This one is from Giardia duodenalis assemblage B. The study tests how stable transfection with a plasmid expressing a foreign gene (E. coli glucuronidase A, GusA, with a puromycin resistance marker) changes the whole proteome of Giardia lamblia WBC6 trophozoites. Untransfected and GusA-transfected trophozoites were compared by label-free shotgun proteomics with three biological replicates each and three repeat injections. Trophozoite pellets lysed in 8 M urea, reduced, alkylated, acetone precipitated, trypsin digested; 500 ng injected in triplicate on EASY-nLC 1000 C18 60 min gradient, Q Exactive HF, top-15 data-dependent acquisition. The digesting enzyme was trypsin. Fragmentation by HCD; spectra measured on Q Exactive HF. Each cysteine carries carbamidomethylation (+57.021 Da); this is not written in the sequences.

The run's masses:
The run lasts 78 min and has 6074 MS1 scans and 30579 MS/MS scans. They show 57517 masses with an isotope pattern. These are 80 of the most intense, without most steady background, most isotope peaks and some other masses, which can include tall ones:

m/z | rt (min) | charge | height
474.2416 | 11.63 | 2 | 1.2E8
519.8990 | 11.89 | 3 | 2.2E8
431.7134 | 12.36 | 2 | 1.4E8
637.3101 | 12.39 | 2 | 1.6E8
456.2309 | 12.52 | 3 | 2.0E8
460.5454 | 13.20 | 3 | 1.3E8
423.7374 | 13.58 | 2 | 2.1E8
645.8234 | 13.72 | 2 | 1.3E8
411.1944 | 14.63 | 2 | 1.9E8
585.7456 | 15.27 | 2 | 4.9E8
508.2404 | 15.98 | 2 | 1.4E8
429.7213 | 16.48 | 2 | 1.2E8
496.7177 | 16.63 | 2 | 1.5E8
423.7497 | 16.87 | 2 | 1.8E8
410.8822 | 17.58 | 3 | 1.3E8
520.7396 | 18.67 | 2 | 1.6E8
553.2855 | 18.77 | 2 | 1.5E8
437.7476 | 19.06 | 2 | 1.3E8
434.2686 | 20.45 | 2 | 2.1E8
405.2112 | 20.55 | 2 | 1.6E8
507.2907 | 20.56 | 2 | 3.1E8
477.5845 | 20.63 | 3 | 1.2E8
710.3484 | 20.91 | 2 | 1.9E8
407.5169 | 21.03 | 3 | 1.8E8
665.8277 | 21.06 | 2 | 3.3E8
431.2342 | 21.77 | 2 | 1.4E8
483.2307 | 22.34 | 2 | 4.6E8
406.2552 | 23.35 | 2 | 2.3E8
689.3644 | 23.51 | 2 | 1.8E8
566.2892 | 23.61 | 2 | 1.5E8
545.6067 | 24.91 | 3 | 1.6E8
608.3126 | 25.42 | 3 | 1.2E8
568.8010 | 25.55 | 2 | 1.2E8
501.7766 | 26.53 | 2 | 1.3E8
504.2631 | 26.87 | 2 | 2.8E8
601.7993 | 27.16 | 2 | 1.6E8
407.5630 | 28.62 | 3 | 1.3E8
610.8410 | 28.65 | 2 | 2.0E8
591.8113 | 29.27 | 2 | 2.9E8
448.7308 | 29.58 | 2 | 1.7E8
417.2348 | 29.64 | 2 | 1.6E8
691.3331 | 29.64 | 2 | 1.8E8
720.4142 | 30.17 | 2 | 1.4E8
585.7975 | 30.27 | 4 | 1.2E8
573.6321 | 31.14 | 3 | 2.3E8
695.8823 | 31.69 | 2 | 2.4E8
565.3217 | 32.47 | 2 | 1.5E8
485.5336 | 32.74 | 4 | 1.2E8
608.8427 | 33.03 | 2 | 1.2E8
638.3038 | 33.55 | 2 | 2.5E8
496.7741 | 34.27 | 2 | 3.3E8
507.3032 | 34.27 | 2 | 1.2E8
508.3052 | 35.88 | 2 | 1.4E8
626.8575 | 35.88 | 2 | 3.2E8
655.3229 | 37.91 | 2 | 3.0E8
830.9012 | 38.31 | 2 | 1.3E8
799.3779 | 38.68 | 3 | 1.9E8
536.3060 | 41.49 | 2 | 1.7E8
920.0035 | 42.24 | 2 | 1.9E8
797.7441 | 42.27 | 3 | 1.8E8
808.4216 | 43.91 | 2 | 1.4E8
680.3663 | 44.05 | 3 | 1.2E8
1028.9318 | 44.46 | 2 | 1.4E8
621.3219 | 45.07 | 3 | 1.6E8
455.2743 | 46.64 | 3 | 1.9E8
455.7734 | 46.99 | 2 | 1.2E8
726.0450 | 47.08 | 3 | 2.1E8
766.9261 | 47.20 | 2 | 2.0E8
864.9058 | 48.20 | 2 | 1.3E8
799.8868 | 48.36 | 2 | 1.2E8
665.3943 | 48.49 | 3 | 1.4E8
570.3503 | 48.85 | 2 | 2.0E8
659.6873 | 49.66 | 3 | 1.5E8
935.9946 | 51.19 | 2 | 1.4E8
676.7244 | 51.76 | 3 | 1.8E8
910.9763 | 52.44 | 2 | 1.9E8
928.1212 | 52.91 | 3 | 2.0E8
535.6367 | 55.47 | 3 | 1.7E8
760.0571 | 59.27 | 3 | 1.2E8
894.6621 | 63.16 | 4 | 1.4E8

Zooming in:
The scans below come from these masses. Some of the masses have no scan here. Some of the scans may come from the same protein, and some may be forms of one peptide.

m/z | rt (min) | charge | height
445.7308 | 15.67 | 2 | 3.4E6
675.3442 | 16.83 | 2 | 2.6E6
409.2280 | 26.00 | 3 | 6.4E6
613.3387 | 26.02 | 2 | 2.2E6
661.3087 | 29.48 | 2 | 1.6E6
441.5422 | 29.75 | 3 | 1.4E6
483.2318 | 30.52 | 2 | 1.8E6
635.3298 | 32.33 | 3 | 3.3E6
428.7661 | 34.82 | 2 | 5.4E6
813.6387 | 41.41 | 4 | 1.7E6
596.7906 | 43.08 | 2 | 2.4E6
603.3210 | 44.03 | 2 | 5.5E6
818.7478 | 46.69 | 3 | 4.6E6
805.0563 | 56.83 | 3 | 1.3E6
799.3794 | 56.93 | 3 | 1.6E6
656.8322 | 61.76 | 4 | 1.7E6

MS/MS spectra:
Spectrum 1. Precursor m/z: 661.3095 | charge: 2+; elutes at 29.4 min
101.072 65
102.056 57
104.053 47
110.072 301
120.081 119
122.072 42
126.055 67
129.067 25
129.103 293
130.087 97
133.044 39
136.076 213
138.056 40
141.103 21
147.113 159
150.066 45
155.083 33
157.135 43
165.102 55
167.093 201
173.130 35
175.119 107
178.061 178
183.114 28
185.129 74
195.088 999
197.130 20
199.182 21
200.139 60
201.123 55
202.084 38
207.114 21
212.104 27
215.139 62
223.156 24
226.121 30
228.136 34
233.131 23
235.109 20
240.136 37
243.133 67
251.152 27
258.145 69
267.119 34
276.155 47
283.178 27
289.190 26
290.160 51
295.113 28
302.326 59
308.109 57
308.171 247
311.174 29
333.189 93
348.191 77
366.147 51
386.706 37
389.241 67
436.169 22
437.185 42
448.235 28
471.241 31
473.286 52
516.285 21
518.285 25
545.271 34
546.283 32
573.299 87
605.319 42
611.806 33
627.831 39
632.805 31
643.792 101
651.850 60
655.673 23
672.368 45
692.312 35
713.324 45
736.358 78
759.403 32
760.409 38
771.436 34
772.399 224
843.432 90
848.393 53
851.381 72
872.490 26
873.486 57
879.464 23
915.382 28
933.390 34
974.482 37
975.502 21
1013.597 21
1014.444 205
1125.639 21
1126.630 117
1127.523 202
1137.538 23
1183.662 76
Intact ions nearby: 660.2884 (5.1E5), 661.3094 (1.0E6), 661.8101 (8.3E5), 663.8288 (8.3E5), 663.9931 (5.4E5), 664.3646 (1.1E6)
Ion assignments: 147.113 = y1 | 276.155 = y2 | 389.241 = y3 | 518.285 = y4 | 605.319 = y5 | 736.358 = y6 | 851.381 = y7 | 1014.444 = y8 | 1127.523 = y9 | 632.805 = y10++ | 195.088 = b2 | 308.171 = b3 | 471.241 = b4 | 933.390 = b8 | 129.103 = y1-H2O | 130.087 = y1-NH3 | 258.145 = y2-H2O | 290.160 = b3-H2O | 915.382 = b8-H2O | 167.093 = a2 | 215.139 = internal EL-CO | 223.156 = internal HL-CO | 243.133 = internal EL | 251.152 = internal HL | 102.056 = imm E | 104.053 = imm M | 110.072 = imm H | 136.076 = imm Y
Rank 1: GHLYDMSELEK
Confidence in the match: firm, 99%
Could also be: n/a
From: Uncharacterized protein (QR46_3390, A0A132NRI1)
Likely also present: HGPGVLTLPDGTR (2+), giving 175.119 = y1 | 333.189 = y3 | 545.271 = y5 | 759.403 = y7 | 872.490 = y8

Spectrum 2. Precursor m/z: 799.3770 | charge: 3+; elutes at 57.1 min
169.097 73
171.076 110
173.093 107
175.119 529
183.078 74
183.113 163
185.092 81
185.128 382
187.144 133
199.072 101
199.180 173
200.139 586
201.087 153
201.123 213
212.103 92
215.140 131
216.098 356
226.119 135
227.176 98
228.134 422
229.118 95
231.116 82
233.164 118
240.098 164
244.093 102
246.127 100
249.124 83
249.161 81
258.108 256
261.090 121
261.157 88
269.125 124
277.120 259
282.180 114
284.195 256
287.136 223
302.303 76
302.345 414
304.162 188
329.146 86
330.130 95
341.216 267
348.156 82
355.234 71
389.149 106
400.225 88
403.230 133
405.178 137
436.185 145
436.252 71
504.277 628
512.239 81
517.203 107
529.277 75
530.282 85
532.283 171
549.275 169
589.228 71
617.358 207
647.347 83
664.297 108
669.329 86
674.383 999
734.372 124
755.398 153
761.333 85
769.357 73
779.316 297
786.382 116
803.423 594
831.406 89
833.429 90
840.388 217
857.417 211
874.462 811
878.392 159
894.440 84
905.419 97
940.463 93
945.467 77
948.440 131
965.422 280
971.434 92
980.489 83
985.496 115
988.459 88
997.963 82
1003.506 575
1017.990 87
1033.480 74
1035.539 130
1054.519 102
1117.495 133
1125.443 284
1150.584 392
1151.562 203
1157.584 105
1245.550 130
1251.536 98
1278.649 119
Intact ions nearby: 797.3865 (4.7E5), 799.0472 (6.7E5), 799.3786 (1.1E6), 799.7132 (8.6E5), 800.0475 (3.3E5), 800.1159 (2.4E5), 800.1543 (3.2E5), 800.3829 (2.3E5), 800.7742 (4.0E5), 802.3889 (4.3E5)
Ion assignments: 175.119 = y1 | 304.162 = y2 | 403.230 = y3 | 504.277 = y4 | 617.358 = y5 | 674.383 = y6 | 803.423 = y7 | 874.462 = y8 | 1003.506 = y9 | 228.134 = b2 | 341.216 = b3 | 529.277 = b5 | 786.382 = b7 | 857.417 = b8 | 988.459 = b9 | 1117.495 = b10 | 1245.550 = b11 | 287.136 = y2-NH3 | 985.496 = y9-H2O | 769.357 = b7-NH3 | 840.388 = b8-NH3 | 971.434 = b9-NH3 | 200.139 = a2 | 173.093 = internal EA-CO | 183.078 = internal EA-H2O | 183.113 = internal TV-H2O | 187.144 = internal IT-CO | 199.180 = internal LL-CO | 201.087 = internal EA | 201.123 = internal TV | 215.140 = internal IT | 227.176 = internal LL | 229.118 = internal VE | 240.098 = internal QE-H2O | 249.124 = internal FE-CO | 258.108 = internal QE | 261.090 = internal ME | 277.120 = internal FE | 284.195 = internal LLG | 329.146 = internal QEA | 330.130 = internal EAE | 348.156 = internal FEA | 389.149 = internal MQE | 405.178 = internal EQF | 530.282 = b5 13C
Rank 1: NLLGMQEAMEQFEAEGITVER via the M+1 peak
Confidence in the match: good, 95%
Could also be: n/a
From: Uncharacterized protein (QR46_3390, A0A132NRI1)

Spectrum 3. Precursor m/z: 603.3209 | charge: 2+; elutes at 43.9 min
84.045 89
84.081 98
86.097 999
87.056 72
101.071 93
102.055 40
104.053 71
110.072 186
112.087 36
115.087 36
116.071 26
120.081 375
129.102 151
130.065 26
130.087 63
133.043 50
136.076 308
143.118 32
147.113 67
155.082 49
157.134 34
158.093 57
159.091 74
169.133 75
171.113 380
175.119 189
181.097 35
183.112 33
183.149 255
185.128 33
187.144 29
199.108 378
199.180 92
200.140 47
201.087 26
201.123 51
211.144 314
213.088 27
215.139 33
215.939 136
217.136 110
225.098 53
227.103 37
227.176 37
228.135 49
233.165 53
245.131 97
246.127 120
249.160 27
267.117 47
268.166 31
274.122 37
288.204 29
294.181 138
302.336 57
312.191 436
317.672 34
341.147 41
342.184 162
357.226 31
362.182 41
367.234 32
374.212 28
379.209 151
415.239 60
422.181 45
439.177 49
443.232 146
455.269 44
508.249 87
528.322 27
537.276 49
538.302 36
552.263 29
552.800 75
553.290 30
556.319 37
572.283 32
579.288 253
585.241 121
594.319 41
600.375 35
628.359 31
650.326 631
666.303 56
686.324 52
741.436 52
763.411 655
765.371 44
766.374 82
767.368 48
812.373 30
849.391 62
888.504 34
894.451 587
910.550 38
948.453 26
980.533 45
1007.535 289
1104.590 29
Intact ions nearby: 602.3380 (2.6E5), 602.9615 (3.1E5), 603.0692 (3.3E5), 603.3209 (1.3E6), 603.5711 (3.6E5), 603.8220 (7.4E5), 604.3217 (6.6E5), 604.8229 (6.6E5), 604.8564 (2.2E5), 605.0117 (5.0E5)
Ion assignments: 175.119 = y1 | 379.209 = y3 | 508.249 = y4 | 579.288 = y5 | 650.326 = y6 | 763.411 = y7 | 894.451 = y8 | 1007.535 = y9 | 1104.590 = y10 | 552.800 = y10++ | 199.108 = b2 | 312.191 = b3 | 443.232 = b4 | 556.319 = b5 | 158.093 = y1-NH3 | 362.182 = y3-NH3 | 181.097 = b2-H2O | 294.181 = b3-H2O | 538.302 = b5-H2O | 171.113 = a2 | 415.239 = a4 | 528.322 = a5 | 594.319 = precursor-H2O++ | 157.134 = internal LA-CO | 183.149 = internal PL-CO | 185.128 = internal LA | 201.087 = internal AE | 211.144 = internal PL | 217.136 = internal LM-CO | 245.131 = internal LM | 342.184 = internal PLM | 455.269 = internal PLML | 84.045 = imm E-H2O | 86.097 = imm L/I | 102.055 = imm E | 104.053 = imm M | 112.087 = imm R-NH3 | 120.081 = imm F
Rank 1: TPLMLAAEFGR
Confidence in the match: firm, 99%
Could also be: n/a
From: Uncharacterized protein (QR46_3390, A0A132NRI1)

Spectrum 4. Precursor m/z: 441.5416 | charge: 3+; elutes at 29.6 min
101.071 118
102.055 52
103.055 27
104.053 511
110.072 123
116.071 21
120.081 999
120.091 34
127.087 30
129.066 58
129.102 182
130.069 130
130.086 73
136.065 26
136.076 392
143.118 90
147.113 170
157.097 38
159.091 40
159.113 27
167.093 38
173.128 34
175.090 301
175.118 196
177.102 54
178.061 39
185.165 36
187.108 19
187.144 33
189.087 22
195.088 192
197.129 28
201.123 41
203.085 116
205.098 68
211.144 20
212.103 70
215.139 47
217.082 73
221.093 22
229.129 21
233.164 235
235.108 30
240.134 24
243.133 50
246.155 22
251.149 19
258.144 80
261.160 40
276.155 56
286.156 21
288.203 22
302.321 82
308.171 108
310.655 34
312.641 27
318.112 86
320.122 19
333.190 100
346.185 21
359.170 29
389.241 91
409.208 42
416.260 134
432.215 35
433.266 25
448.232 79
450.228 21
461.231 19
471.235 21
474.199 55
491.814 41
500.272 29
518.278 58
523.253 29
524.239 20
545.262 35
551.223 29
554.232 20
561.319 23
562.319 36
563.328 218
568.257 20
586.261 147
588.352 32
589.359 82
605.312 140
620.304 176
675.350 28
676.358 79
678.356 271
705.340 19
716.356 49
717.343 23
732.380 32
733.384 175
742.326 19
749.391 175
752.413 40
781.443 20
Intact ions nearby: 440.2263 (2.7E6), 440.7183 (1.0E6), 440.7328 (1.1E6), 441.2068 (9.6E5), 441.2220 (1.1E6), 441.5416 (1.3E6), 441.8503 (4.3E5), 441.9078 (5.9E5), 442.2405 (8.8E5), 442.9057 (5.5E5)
Ion assignments: 147.113 = y1 | 276.155 = y2 | 389.241 = y3 | 518.278 = y4 | 605.312 = y5 | 195.088 = b2 | 308.171 = b3 | 471.235 = b4 | 586.261 = b5 | 129.102 = y1-H2O | 130.086 = y1-NH3 | 258.144 = y2-H2O | 130.069 = y2-NH3++ | 500.272 = y4-H2O | 568.257 = b5-H2O | 167.093 = a2 | 102.055 = imm E | 104.053 = imm M | 110.072 = imm H | 136.076 = imm Y
Rank 1: GHLYDMSELEK via the M+1 peak
Confidence in the match: firm, 99%
Could also be: n/a
From: Uncharacterized protein (QR46_3390, A0A132NRI1)

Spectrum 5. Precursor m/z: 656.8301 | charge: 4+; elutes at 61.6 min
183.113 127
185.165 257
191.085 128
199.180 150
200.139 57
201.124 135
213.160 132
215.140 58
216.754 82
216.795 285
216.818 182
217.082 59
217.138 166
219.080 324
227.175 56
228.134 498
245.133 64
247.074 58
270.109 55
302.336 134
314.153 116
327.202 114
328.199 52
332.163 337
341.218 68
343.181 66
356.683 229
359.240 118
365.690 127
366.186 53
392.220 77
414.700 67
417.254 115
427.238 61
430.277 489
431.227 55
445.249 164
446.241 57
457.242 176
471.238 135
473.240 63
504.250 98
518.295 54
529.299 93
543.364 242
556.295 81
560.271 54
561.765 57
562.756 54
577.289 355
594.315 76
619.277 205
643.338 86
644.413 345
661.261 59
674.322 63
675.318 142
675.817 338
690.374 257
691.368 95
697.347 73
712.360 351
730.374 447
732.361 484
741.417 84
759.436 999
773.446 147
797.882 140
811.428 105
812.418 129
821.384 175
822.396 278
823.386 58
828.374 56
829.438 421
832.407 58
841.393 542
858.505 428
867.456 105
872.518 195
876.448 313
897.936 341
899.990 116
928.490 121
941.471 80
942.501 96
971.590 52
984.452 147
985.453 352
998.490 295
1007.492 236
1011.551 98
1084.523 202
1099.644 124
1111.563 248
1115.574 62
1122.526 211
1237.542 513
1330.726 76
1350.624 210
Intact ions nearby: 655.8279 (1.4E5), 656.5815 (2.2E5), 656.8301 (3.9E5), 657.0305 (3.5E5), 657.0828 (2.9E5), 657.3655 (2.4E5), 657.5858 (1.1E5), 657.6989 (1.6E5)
Ion assignments: 417.254 = y3 | 577.289 = y4 | 690.374 = y5 | 876.448 = y6 | 1007.492 = y7 | 504.250 = y7++ | 1122.526 = y8 | 561.765 = y8++ | 1237.542 = y9 | 619.277 = y9++ | 1350.624 = y10 | 675.817 = y10++ | 732.361 = y11++ | 797.882 = y12++ | 841.393 = y13++ | 897.936 = y14++ | 832.407 = y21+++ | 529.299 = b5 | 643.338 = b6 | 730.374 = b7 | 365.690 = b7++ | 829.438 = b8 | 560.271 = y4-NH3 | 712.360 = b7-H2O | 356.683 = b7-H2O++ | 811.428 = b8-H2O | 812.418 = b8-NH3 | 1011.551 = b10-H2O | 314.153 = internal ISM-H2O | 332.163 = internal ISM | 445.249 = internal ISML | 473.240 = internal MLID
Rank 1: KVTEANSVISMLIDDMWICNKR via the M+1 peak
Confidence in the match: firm, 99%
Could also be: n/a
From: Uncharacterized protein (QR46_3390, A0A132NRI1)

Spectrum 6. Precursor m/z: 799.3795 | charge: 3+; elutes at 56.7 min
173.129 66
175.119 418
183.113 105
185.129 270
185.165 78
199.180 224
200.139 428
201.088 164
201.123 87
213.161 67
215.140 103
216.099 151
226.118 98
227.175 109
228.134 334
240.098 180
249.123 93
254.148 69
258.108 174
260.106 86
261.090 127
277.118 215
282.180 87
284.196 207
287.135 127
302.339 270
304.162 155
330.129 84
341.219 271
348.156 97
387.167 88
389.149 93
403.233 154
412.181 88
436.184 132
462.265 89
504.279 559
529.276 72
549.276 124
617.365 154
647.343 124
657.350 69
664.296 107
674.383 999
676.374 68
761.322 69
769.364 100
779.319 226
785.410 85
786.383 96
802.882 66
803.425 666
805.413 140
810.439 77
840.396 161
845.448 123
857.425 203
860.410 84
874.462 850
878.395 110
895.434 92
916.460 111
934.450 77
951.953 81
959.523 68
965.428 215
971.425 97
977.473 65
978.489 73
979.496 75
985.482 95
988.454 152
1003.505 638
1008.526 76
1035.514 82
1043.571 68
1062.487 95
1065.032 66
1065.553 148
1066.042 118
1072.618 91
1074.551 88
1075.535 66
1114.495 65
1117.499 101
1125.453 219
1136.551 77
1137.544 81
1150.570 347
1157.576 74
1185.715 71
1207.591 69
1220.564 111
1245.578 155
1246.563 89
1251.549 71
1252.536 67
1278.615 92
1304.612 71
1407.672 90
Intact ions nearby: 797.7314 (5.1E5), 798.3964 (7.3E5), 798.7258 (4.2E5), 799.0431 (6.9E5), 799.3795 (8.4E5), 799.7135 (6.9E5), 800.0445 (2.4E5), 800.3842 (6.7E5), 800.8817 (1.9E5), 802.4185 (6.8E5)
Ion assignments: 175.119 = y1 | 304.162 = y2 | 403.233 = y3 | 504.279 = y4 | 617.365 = y5 | 674.383 = y6 | 803.425 = y7 | 874.462 = y8 | 1003.505 = y9 | 1150.570 = y10 | 1278.615 = y11 | 1407.672 = y12 | 228.134 = b2 | 341.219 = b3 | 529.276 = b5 | 657.350 = b6 | 786.383 = b7 | 857.425 = b8 | 988.454 = b9 | 1117.499 = b10 | 1245.578 = b11 | 287.135 = y2-NH3 | 785.410 = y7-H2O | 985.482 = y9-H2O | 769.364 = b7-NH3 | 840.396 = b8-NH3 | 971.425 = b9-NH3 | 200.139 = a2 | 173.129 = internal TV-CO | 183.113 = internal TV-H2O | 199.180 = internal LL-CO | 201.088 = internal EA | 201.123 = internal TV | 215.140 = internal IT | 227.175 = internal LL | 240.098 = internal QE-H2O | 249.123 = internal FE-CO | 258.108 = internal QE | 260.106 = internal MQ | 261.090 = internal ME | 277.118 = internal FE | 284.196 = internal LLG | 330.129 = internal EAE | 348.156 = internal FEA | 389.149 = internal MQE
Rank 1: NLLGMQEAMEQFEAEGITVER via the M+1 peak
Confidence in the match: firm, 99%
Could also be: n/a
From: Uncharacterized protein (QR46_3390, A0A132NRI1)

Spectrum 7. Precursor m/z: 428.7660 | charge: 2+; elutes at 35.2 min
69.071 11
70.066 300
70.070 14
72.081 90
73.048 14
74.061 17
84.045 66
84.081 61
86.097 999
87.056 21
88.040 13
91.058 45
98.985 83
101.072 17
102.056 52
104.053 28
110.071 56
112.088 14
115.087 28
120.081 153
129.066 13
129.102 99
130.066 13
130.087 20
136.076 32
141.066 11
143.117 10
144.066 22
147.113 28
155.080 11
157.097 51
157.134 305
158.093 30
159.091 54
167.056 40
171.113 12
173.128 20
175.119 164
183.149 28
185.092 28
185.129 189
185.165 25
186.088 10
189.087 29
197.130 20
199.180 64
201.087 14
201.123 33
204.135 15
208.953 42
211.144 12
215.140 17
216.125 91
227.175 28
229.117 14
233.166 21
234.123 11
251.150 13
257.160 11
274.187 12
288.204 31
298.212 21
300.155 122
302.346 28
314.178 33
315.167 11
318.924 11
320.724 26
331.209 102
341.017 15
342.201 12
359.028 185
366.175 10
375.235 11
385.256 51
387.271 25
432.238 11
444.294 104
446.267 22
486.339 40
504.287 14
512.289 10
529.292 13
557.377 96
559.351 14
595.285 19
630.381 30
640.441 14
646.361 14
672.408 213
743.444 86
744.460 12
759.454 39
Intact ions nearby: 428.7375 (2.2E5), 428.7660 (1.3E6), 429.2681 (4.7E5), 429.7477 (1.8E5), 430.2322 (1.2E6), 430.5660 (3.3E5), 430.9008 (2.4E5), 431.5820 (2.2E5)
Ion assignments: 175.119 = y1 | 274.187 = y2 | 331.209 = y3 | 444.294 = y4 | 557.377 = y5 | 672.408 = y6 | 743.444 = y7 | 185.129 = b2 | 300.155 = b3 | 158.093 = y1-NH3 | 257.160 = y2-NH3 | 157.134 = a2 | 129.102 = internal GV-CO | 143.117 = internal LG-CO | 157.097 = internal GV | 171.113 = internal LG | 199.180 = internal LL-CO | 201.123 = internal DL-CO | 227.175 = internal LL | 229.117 = internal DL | 342.201 = internal DLL | 72.081 = imm V | 86.097 = imm L/I | 88.040 = imm D | 112.088 = imm R-NH3
Rank 1: LADLLGVR
Confidence in the match: firm, 99%
Could also be: n/a
From: Uncharacterized protein (QR46_3390, A0A132NRI1)

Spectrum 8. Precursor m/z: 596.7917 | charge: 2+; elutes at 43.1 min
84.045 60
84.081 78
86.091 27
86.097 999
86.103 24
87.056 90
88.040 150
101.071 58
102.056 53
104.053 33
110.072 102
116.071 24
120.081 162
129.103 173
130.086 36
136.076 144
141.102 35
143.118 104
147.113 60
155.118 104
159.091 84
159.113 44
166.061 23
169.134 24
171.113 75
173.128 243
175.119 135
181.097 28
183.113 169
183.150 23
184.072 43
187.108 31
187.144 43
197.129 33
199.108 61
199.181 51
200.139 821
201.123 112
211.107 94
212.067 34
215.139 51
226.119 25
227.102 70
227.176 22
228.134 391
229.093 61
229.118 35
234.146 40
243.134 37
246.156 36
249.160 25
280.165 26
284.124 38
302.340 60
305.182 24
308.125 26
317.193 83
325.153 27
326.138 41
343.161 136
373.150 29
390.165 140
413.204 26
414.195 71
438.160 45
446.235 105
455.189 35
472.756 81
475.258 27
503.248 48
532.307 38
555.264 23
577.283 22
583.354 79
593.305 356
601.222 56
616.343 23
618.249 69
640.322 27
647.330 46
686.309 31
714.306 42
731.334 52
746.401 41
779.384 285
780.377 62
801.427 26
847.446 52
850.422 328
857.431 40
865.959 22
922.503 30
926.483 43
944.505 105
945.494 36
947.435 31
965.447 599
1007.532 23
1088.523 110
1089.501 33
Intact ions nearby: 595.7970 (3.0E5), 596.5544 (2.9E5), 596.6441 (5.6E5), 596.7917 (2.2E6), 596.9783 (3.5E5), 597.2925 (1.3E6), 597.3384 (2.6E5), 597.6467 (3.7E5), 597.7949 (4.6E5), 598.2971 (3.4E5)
Ion assignments: 175.119 = y1 | 246.156 = y2 | 317.193 = y3 | 446.235 = y4 | 593.305 = y5 | 779.384 = y6 | 850.422 = y7 | 965.447 = y8 | 228.134 = b2 | 343.161 = b3 | 414.195 = b4 | 947.435 = b8 | 211.107 = b2-NH3 | 325.153 = b3-H2O | 326.138 = b3-NH3 | 87.056 = a1 | 200.139 = a2 | 201.123 = internal LD-CO | 229.118 = internal LD | 373.150 = internal DAW | 84.045 = imm E-H2O | 86.097 = imm L/I | 88.040 = imm D | 102.056 = imm E | 120.081 = imm F | 159.091 = imm W
Rank 1: NLDAWFEAAR
Confidence in the match: firm, 99%
Could also be: n/a
From: Uncharacterized protein (QR46_3390, A0A132NRI1)
Likely also present: NNPEYIIPTVDNLASK (3+), giving 147.113 = y1 | 229.093 = b2 | 234.146 = y2 | 305.182 = y3 | 455.189 = b4 | 532.307 = y5 | 618.249 = b5 | 731.334 = b6 | 746.401 = y7 | 944.505 = y9

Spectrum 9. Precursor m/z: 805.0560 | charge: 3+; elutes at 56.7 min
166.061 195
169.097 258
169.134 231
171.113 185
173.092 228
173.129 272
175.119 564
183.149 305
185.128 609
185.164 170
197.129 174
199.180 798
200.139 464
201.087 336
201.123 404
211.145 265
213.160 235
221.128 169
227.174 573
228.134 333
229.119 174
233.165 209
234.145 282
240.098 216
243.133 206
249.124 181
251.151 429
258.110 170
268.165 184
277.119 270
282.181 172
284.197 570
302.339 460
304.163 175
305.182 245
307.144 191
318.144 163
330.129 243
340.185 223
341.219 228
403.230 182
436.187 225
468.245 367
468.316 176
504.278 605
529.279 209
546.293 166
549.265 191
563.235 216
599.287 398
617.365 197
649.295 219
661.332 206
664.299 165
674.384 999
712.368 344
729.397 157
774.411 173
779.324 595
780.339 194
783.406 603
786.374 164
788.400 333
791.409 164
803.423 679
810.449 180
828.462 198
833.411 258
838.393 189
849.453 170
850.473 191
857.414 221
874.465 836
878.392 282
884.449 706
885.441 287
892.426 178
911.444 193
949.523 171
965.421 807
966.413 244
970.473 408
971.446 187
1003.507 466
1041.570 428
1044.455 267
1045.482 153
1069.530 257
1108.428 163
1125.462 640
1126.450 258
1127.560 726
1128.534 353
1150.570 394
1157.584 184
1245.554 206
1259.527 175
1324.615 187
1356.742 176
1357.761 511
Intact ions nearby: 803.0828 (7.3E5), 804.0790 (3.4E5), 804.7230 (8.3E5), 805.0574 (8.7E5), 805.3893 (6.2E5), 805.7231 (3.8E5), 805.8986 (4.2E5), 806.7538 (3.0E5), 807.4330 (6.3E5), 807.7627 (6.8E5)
Ion assignments: 175.119 = y1 | 304.163 = y2 | 403.230 = y3 | 504.278 = y4 | 617.365 = y5 | 674.384 = y6 | 803.423 = y7 | 874.465 = y8 | 1003.507 = y9 | 1150.570 = y10 | 228.134 = b2 | 341.219 = b3 | 529.279 = b5 | 786.374 = b7 | 857.414 = b8 | 200.139 = a2 | 240.098 = internal AEG-H2O | 258.110 = internal AEG | 284.197 = internal LLG | 330.129 = internal EAE
Rank 1: NLLGMQEAM(+15.99)EQFEAEGITVER via the M+2 peak
Confidence in the match: good, 90%
Could also be: n/a
From: Uncharacterized protein (QR46_3390, A0A132NRI1)

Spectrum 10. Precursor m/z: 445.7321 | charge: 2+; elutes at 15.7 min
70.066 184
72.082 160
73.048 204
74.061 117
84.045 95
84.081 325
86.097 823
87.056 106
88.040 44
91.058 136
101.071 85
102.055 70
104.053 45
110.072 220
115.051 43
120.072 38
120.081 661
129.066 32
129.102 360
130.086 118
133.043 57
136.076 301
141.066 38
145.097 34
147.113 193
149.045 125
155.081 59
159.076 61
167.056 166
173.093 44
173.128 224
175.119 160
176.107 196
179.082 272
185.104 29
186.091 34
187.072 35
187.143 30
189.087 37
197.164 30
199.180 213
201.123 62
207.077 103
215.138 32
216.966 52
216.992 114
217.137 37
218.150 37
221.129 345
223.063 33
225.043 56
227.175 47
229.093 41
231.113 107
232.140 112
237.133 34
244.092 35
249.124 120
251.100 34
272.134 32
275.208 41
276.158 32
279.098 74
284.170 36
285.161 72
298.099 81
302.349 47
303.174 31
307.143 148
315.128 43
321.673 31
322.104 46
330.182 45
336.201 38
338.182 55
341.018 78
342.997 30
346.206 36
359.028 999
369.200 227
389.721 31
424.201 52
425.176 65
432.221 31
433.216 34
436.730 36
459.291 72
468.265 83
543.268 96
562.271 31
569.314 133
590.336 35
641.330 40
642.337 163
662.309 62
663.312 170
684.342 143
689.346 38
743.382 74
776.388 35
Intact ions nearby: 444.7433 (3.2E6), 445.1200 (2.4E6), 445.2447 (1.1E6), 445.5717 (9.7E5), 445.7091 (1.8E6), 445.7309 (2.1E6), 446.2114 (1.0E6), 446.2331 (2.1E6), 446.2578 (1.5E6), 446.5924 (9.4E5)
Ion assignments: 147.113 = y1 | 307.143 = y2 | 543.268 = y4 | 272.134 = y4++ | 642.337 = y5 | 321.673 = y5++ | 743.382 = y6 | 249.124 = b2 | 129.102 = y1-H2O | 130.086 = y1-NH3 | 231.113 = b2-H2O | 330.182 = b3-H2O | 221.129 = a2 | 436.730 = precursor-H2O++ | 336.201 = internal VVH | 72.082 = imm V | 74.061 = imm T | 84.081 = imm K-NH3 | 110.072 = imm H | 120.081 = imm F | 133.043 = imm C(cam)
Rank 1: FTVVHCK
Confidence in the match: firm, 98%
Could also be: n/a
From: Uncharacterized protein (QR46_3390, A0A132NRI1)

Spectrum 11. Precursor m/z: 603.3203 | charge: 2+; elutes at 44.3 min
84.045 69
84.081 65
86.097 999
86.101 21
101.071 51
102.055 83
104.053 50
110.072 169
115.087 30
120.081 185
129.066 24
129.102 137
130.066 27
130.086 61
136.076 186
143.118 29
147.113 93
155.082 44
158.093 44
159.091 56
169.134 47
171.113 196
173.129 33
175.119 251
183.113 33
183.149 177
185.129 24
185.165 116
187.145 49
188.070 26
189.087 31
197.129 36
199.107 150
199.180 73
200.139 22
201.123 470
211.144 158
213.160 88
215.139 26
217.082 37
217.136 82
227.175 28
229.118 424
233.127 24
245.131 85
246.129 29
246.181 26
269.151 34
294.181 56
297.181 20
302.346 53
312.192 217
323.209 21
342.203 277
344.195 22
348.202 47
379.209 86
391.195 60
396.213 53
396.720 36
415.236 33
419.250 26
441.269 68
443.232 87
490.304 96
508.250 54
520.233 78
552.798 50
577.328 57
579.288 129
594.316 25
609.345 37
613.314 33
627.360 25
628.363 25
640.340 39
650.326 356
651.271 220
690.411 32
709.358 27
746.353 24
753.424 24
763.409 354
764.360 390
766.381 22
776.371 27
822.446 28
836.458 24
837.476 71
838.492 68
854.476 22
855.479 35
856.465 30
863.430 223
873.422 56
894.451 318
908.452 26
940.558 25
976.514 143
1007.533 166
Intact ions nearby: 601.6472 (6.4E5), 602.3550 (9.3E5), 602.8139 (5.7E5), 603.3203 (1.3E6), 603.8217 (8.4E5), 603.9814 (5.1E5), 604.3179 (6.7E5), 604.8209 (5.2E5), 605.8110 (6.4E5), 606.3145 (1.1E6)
The same precursor as scan 3 and at about the same time. The peaks in common include scan 3's y3, y4, y5, y6, y7, y8, y9 and y10++.
Ion assignments: 175.119 = y1 | 379.209 = y3 | 508.250 = y4 | 579.288 = y5 | 650.326 = y6 | 763.409 = y7 | 894.451 = y8 | 1007.533 = y9 | 552.798 = y10++ | 199.107 = b2 | 312.192 = b3 | 443.232 = b4 | 158.093 = y1-NH3 | 294.181 = b3-H2O | 609.345 = b6-H2O | 171.113 = a2 | 415.236 = a4 | 594.316 = precursor-H2O++ | 84.045 = imm E-H2O | 86.097 = imm L/I | 102.055 = imm E | 104.053 = imm M | 120.081 = imm F
Rank 1: TPLMLAAEFGR
Confidence in the match: firm, 99%
Could also be: n/a
From: Uncharacterized protein (QR46_3390, A0A132NRI1)
Likely also present: SEGRPLITIPIHPFVK (3+), giving 147.113 = y1 | 217.082 = b2 | 246.181 = y2 | 490.304 = y4 | 627.360 = y5 | 640.340 = b6 | 753.424 = b7 | 854.476 = b8

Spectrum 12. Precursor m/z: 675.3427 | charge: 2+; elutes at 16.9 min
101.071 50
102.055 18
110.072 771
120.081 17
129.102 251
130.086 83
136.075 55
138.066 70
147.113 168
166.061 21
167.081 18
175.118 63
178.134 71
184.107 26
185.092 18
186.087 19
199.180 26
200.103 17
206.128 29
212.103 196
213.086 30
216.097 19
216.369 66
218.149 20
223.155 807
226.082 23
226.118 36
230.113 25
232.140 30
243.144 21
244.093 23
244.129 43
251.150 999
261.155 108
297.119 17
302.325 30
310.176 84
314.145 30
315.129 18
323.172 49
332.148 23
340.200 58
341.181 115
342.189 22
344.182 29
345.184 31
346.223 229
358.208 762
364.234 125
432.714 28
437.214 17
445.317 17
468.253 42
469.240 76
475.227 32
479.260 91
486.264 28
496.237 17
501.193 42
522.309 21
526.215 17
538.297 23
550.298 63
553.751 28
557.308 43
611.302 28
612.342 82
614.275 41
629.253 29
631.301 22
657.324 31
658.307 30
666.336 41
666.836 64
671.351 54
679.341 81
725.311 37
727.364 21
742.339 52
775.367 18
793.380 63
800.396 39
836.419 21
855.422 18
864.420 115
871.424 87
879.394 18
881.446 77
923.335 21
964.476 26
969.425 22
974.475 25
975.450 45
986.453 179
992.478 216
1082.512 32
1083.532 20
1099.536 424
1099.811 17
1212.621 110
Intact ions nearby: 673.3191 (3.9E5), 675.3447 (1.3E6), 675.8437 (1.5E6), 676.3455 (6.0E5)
Ion assignments: 147.113 = y1 | 261.155 = y2 | 358.208 = y3 | 486.264 = y4 | 557.308 = y5 | 671.351 = y6 | 800.396 = y7 | 871.424 = y8 | 986.453 = y9 | 1099.536 = y10 | 1212.621 = y11 | 251.150 = b2 | 364.234 = b3 | 479.260 = b4 | 550.298 = b5 | 679.341 = b6 | 793.380 = b7 | 864.420 = b8 | 432.714 = b8++ | 992.478 = b9 | 129.102 = y1-H2O | 130.086 = y1-NH3 | 243.144 = y2-H2O | 244.129 = y2-NH3 | 340.200 = y3-H2O | 341.181 = y3-NH3 | 468.253 = y4-H2O | 469.240 = y4-NH3 | 969.425 = y9-NH3 | 1082.512 = y10-NH3 | 346.223 = b3-H2O | 775.367 = b7-H2O | 974.475 = b9-H2O | 975.450 = b9-NH3 | 223.155 = a2 | 666.336 = precursor-H2O++ | 666.836 = precursor-NH3++ | 184.107 = internal PN-CO | 186.087 = internal NA | 200.103 = internal AQ | 212.103 = internal PN | 216.097 = internal EN-CO | 226.082 = internal EN-H2O | 226.118 = internal QP | 244.093 = internal EN | 297.119 = internal AEN-H2O | 314.145 = internal NAQ | 315.129 = internal AEN | 101.071 = imm Q | 102.055 = imm E | 110.072 = imm H
Rank 1: HLLDAENAQPNK
Confidence in the match: tentative, 50%
Could also be: HLIDAENAQPNK (tentative, 50%)
Mass alone cannot separate the I and L versions.
From: Uncharacterized protein (QR46_3390, A0A132NRI1)

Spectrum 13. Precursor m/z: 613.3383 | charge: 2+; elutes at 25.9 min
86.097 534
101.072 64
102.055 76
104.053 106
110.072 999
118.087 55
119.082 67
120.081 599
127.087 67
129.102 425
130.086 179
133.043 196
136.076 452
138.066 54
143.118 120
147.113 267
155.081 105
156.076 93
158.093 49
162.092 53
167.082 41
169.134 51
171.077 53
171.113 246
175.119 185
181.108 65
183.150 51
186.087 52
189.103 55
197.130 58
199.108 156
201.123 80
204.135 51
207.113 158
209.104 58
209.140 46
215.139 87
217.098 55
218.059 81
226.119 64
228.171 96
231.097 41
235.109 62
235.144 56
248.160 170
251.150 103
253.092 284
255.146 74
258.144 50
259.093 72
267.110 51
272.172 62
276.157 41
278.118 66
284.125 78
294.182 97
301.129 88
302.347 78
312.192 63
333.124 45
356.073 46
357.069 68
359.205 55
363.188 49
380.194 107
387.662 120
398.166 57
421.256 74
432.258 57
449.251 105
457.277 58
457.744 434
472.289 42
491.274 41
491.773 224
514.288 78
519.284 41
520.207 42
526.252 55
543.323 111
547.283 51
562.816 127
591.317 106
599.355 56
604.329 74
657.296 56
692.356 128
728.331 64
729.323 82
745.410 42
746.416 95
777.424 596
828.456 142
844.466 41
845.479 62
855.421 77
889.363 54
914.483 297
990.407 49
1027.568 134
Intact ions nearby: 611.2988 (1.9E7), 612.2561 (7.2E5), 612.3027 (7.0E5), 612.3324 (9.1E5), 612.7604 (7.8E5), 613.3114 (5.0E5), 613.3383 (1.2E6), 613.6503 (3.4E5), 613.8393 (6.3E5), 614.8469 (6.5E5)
Ion assignments: 175.119 = y1 | 272.172 = y2 | 359.205 = y3 | 472.289 = y4 | 543.323 = y5 | 777.424 = y7 | 914.483 = y8 | 457.744 = y8++ | 1027.568 = y9 | 514.288 = y9++ | 562.816 = y10++ | 199.108 = b2 | 312.192 = b3 | 449.251 = b4 | 158.093 = y1-NH3 | 255.146 = y2-NH3 | 294.182 = b3-H2O | 171.113 = a2 | 421.256 = a4 | 604.329 = precursor-H2O++ | 201.123 = internal LS | 251.150 = internal LH | 301.129 = internal HY | 86.097 = imm L/I | 110.072 = imm H | 136.076 = imm Y
Rank 1: TPLHYAALSPR
Confidence in the match: firm, 99%
Could also be: n/a
From: Uncharacterized protein (QR46_3390, A0A132NRI1)
Likely also present: FSTCAMYDTK (2+), giving 147.113 = y1 | 235.109 = b2 | 248.160 = y2 | 363.188 = y3 | 526.252 = y4 | 657.296 = y5 | 728.331 = y6

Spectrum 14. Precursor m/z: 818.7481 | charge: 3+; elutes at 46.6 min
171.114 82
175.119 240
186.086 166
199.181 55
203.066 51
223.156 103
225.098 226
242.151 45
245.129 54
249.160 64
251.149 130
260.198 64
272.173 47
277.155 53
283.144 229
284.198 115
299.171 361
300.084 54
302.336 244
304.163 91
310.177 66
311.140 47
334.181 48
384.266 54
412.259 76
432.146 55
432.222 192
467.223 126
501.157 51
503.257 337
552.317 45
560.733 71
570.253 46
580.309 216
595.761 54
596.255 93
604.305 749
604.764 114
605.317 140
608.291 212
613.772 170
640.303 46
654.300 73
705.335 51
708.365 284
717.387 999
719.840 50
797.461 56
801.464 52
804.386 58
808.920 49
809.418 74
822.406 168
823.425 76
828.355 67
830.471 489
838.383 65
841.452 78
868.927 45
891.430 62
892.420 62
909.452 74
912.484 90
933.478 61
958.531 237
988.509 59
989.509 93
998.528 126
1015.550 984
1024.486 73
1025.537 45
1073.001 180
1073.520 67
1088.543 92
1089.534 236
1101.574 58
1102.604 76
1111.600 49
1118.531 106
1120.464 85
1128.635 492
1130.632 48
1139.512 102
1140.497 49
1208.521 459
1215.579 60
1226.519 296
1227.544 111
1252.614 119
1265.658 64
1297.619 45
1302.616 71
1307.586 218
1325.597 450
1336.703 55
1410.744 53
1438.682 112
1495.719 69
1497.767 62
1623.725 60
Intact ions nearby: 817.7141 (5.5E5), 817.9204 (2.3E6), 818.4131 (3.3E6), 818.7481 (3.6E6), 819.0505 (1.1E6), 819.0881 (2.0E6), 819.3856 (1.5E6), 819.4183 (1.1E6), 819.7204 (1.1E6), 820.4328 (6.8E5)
Ion assignments: 175.119 = y1 | 304.163 = y2 | 432.222 = y3 | 503.257 = y4 | 604.305 = y5 | 717.387 = y6 | 830.471 = y7 | 958.531 = y8 | 1015.550 = y9 | 1128.635 = y10 | 251.149 = b2 | 467.223 = b4 | 580.309 = b5 | 708.365 = b6 | 822.406 = b7 | 909.452 = b8 | 1024.486 = b9 | 1139.512 = b10 | 570.253 = b10++ | 1226.519 = b11 | 613.772 = b11++ | 1325.597 = b12 | 1438.682 = b13 | 719.840 = b13++ | 1495.719 = b14 | 868.927 = b16++ | 998.528 = y9-NH3 | 1111.600 = y10-NH3 | 804.386 = b7-H2O | 891.430 = b8-H2O | 892.420 = b8-NH3 | 1208.521 = b11-H2O | 604.764 = b11-H2O++ | 1307.586 = b12-H2O | 654.300 = b12-H2O++ | 223.156 = a2 | 552.317 = a5 | 171.114 = internal LG | 186.086 = internal GQ | 203.066 = internal SD | 242.151 = internal LQ | 299.171 = internal LGQ | 412.259 = internal LGQL
Rank 1: HITDLQNSDDSVLGQLITAQER via the M+1 peak
Confidence in the match: firm, 99%
Could also be: n/a
From: Uncharacterized protein (QR46_3390, A0A132NRI1)

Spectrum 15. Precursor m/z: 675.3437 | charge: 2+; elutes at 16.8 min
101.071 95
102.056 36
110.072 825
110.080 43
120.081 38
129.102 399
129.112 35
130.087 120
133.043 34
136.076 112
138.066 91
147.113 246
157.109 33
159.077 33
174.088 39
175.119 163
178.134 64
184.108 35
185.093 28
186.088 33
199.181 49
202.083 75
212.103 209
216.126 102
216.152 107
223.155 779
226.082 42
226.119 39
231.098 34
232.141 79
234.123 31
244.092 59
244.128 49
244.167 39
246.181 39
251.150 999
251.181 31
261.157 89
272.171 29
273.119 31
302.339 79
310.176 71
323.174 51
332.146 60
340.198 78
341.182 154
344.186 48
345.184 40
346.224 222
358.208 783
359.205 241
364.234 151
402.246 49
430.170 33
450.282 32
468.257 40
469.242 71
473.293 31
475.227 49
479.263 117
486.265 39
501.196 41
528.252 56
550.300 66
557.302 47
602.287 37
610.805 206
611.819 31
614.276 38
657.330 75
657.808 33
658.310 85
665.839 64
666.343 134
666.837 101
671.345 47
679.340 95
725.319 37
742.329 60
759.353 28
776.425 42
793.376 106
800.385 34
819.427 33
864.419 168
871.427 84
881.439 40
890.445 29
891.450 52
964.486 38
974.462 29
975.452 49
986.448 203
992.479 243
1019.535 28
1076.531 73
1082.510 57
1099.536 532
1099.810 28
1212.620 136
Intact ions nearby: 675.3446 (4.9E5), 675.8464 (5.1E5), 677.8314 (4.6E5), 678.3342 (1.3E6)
Ion assignments: 147.113 = y1 | 261.157 = y2 | 358.208 = y3 | 486.265 = y4 | 557.302 = y5 | 671.345 = y6 | 800.385 = y7 | 871.427 = y8 | 986.448 = y9 | 1099.536 = y10 | 1212.620 = y11 | 251.150 = b2 | 364.234 = b3 | 479.263 = b4 | 550.300 = b5 | 679.340 = b6 | 793.376 = b7 | 864.419 = b8 | 992.479 = b9 | 602.287 = b11++ | 129.102 = y1-H2O | 130.087 = y1-NH3 | 244.128 = y2-NH3 | 340.198 = y3-H2O | 341.182 = y3-NH3 | 468.257 = y4-H2O | 469.242 = y4-NH3 | 1082.510 = y10-NH3 | 346.224 = b3-H2O | 974.462 = b9-H2O | 975.452 = b9-NH3 | 223.155 = a2 | 964.486 = a9 | 666.343 = precursor-H2O++ | 666.837 = precursor-NH3++ | 184.108 = internal PN-CO | 186.088 = internal NA | 212.103 = internal PN | 226.082 = internal EN-H2O | 226.119 = internal QP | 244.092 = internal EN | 101.071 = imm Q | 102.056 = imm E | 110.072 = imm H
Rank 1: HLLDAENAQPNK
Confidence in the match: tentative, 50%
Could also be: HLIDAENAQPNK (tentative, 50%)
Mass alone cannot separate the I and L versions.
From: Uncharacterized protein (QR46_3390, A0A132NRI1)

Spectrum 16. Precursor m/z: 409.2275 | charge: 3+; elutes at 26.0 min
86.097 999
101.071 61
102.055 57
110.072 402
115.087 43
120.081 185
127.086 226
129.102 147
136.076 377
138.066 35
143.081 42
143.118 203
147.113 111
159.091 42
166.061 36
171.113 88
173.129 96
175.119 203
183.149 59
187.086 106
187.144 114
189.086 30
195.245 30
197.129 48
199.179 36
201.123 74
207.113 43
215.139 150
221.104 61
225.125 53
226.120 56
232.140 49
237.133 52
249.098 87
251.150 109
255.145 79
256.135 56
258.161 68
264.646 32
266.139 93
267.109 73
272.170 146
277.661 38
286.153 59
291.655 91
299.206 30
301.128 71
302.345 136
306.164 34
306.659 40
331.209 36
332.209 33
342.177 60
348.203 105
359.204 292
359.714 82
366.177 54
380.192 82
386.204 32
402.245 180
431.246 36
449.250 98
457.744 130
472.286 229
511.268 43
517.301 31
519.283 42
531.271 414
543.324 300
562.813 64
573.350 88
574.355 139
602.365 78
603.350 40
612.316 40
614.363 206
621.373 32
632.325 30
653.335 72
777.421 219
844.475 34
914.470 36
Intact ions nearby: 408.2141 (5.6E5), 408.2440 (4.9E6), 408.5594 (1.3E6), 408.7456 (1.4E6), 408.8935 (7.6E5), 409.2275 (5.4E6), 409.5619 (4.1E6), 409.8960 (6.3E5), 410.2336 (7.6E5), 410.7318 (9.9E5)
Same neutral mass as scan 13, in a different charge state and at about the same time. Recurring here: that scan's y2, y3, y4, y5, y7, y8, y8++ and y10++.
Ion assignments: 175.119 = y1 | 272.170 = y2 | 359.204 = y3 | 472.286 = y4 | 543.324 = y5 | 614.363 = y6 | 777.421 = y7 | 914.470 = y8 | 457.744 = y8++ | 562.813 = y10++ | 449.250 = b4 | 225.125 = b4++ | 612.316 = b5 | 306.659 = b5++ | 342.177 = b6++ | 255.145 = y2-NH3 | 431.246 = b4-H2O | 171.113 = a2 | 115.087 = internal AA-CO | 143.081 = internal AA | 173.129 = internal LS-CO | 201.123 = internal LS | 251.150 = internal LH | 301.128 = internal HY | 348.203 = internal PLH | 511.268 = internal PLHY | 653.335 = internal PLHYAA | 86.097 = imm L/I | 110.072 = imm H | 136.076 = imm Y
Rank 1: TPLHYAALSPR
Confidence in the match: firm, 99%
Could also be: n/a
From: Uncharacterized protein (QR46_3390, A0A132NRI1)

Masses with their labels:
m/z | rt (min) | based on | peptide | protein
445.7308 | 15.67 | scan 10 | FTVVHCK | Uncharacterized protein (A0A132NRI1)
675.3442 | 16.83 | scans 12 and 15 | HLLDAENAQPNK (I or L uncertain) | Uncharacterized protein (A0A132NRI1)
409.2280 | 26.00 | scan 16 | TPLHYAALSPR | Uncharacterized protein (A0A132NRI1)
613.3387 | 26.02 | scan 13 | TPLHYAALSPR | Uncharacterized protein (A0A132NRI1)
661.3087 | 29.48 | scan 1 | GHLYDMSELEK | Uncharacterized protein (A0A132NRI1)
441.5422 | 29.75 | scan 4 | GHLYDMSELEK via the M+1 peak | Uncharacterized protein (A0A132NRI1)
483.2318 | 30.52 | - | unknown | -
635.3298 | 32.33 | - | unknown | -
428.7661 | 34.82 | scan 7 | LADLLGVR | Uncharacterized protein (A0A132NRI1)
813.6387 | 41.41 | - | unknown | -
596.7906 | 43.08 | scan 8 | NLDAWFEAAR | Uncharacterized protein (A0A132NRI1)
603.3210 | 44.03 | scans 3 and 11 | TPLMLAAEFGR | Uncharacterized protein (A0A132NRI1)
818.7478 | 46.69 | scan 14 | HITDLQNSDDSVLGQLITAQER via the M+1 peak | Uncharacterized protein (A0A132NRI1)
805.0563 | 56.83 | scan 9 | NLLGMQEAM(+15.99)EQFEAEGITVER via the M+2 peak | Uncharacterized protein (A0A132NRI1)
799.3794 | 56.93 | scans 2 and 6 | NLLGMQEAMEQFEAEGITVER via the M+1 peak | Uncharacterized protein (A0A132NRI1)
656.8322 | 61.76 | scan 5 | KVTEANSVISMLIDDMWICNKR via the M+1 peak | Uncharacterized protein (A0A132NRI1)

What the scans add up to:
- Scans 1, 2, 3, 4, 5, 6, 7, 8, 9, 10, 11, 12, 13, 14, 15 and 16: 10 peptides of Uncharacterized protein (QR46_3390, A0A132NRI1). These scans cover residues 38-47, 53-59, 201-211, 234-244, 292-303, 432-439, 494-504, 558-579, 631-651 and 672-693 of its 767 residues.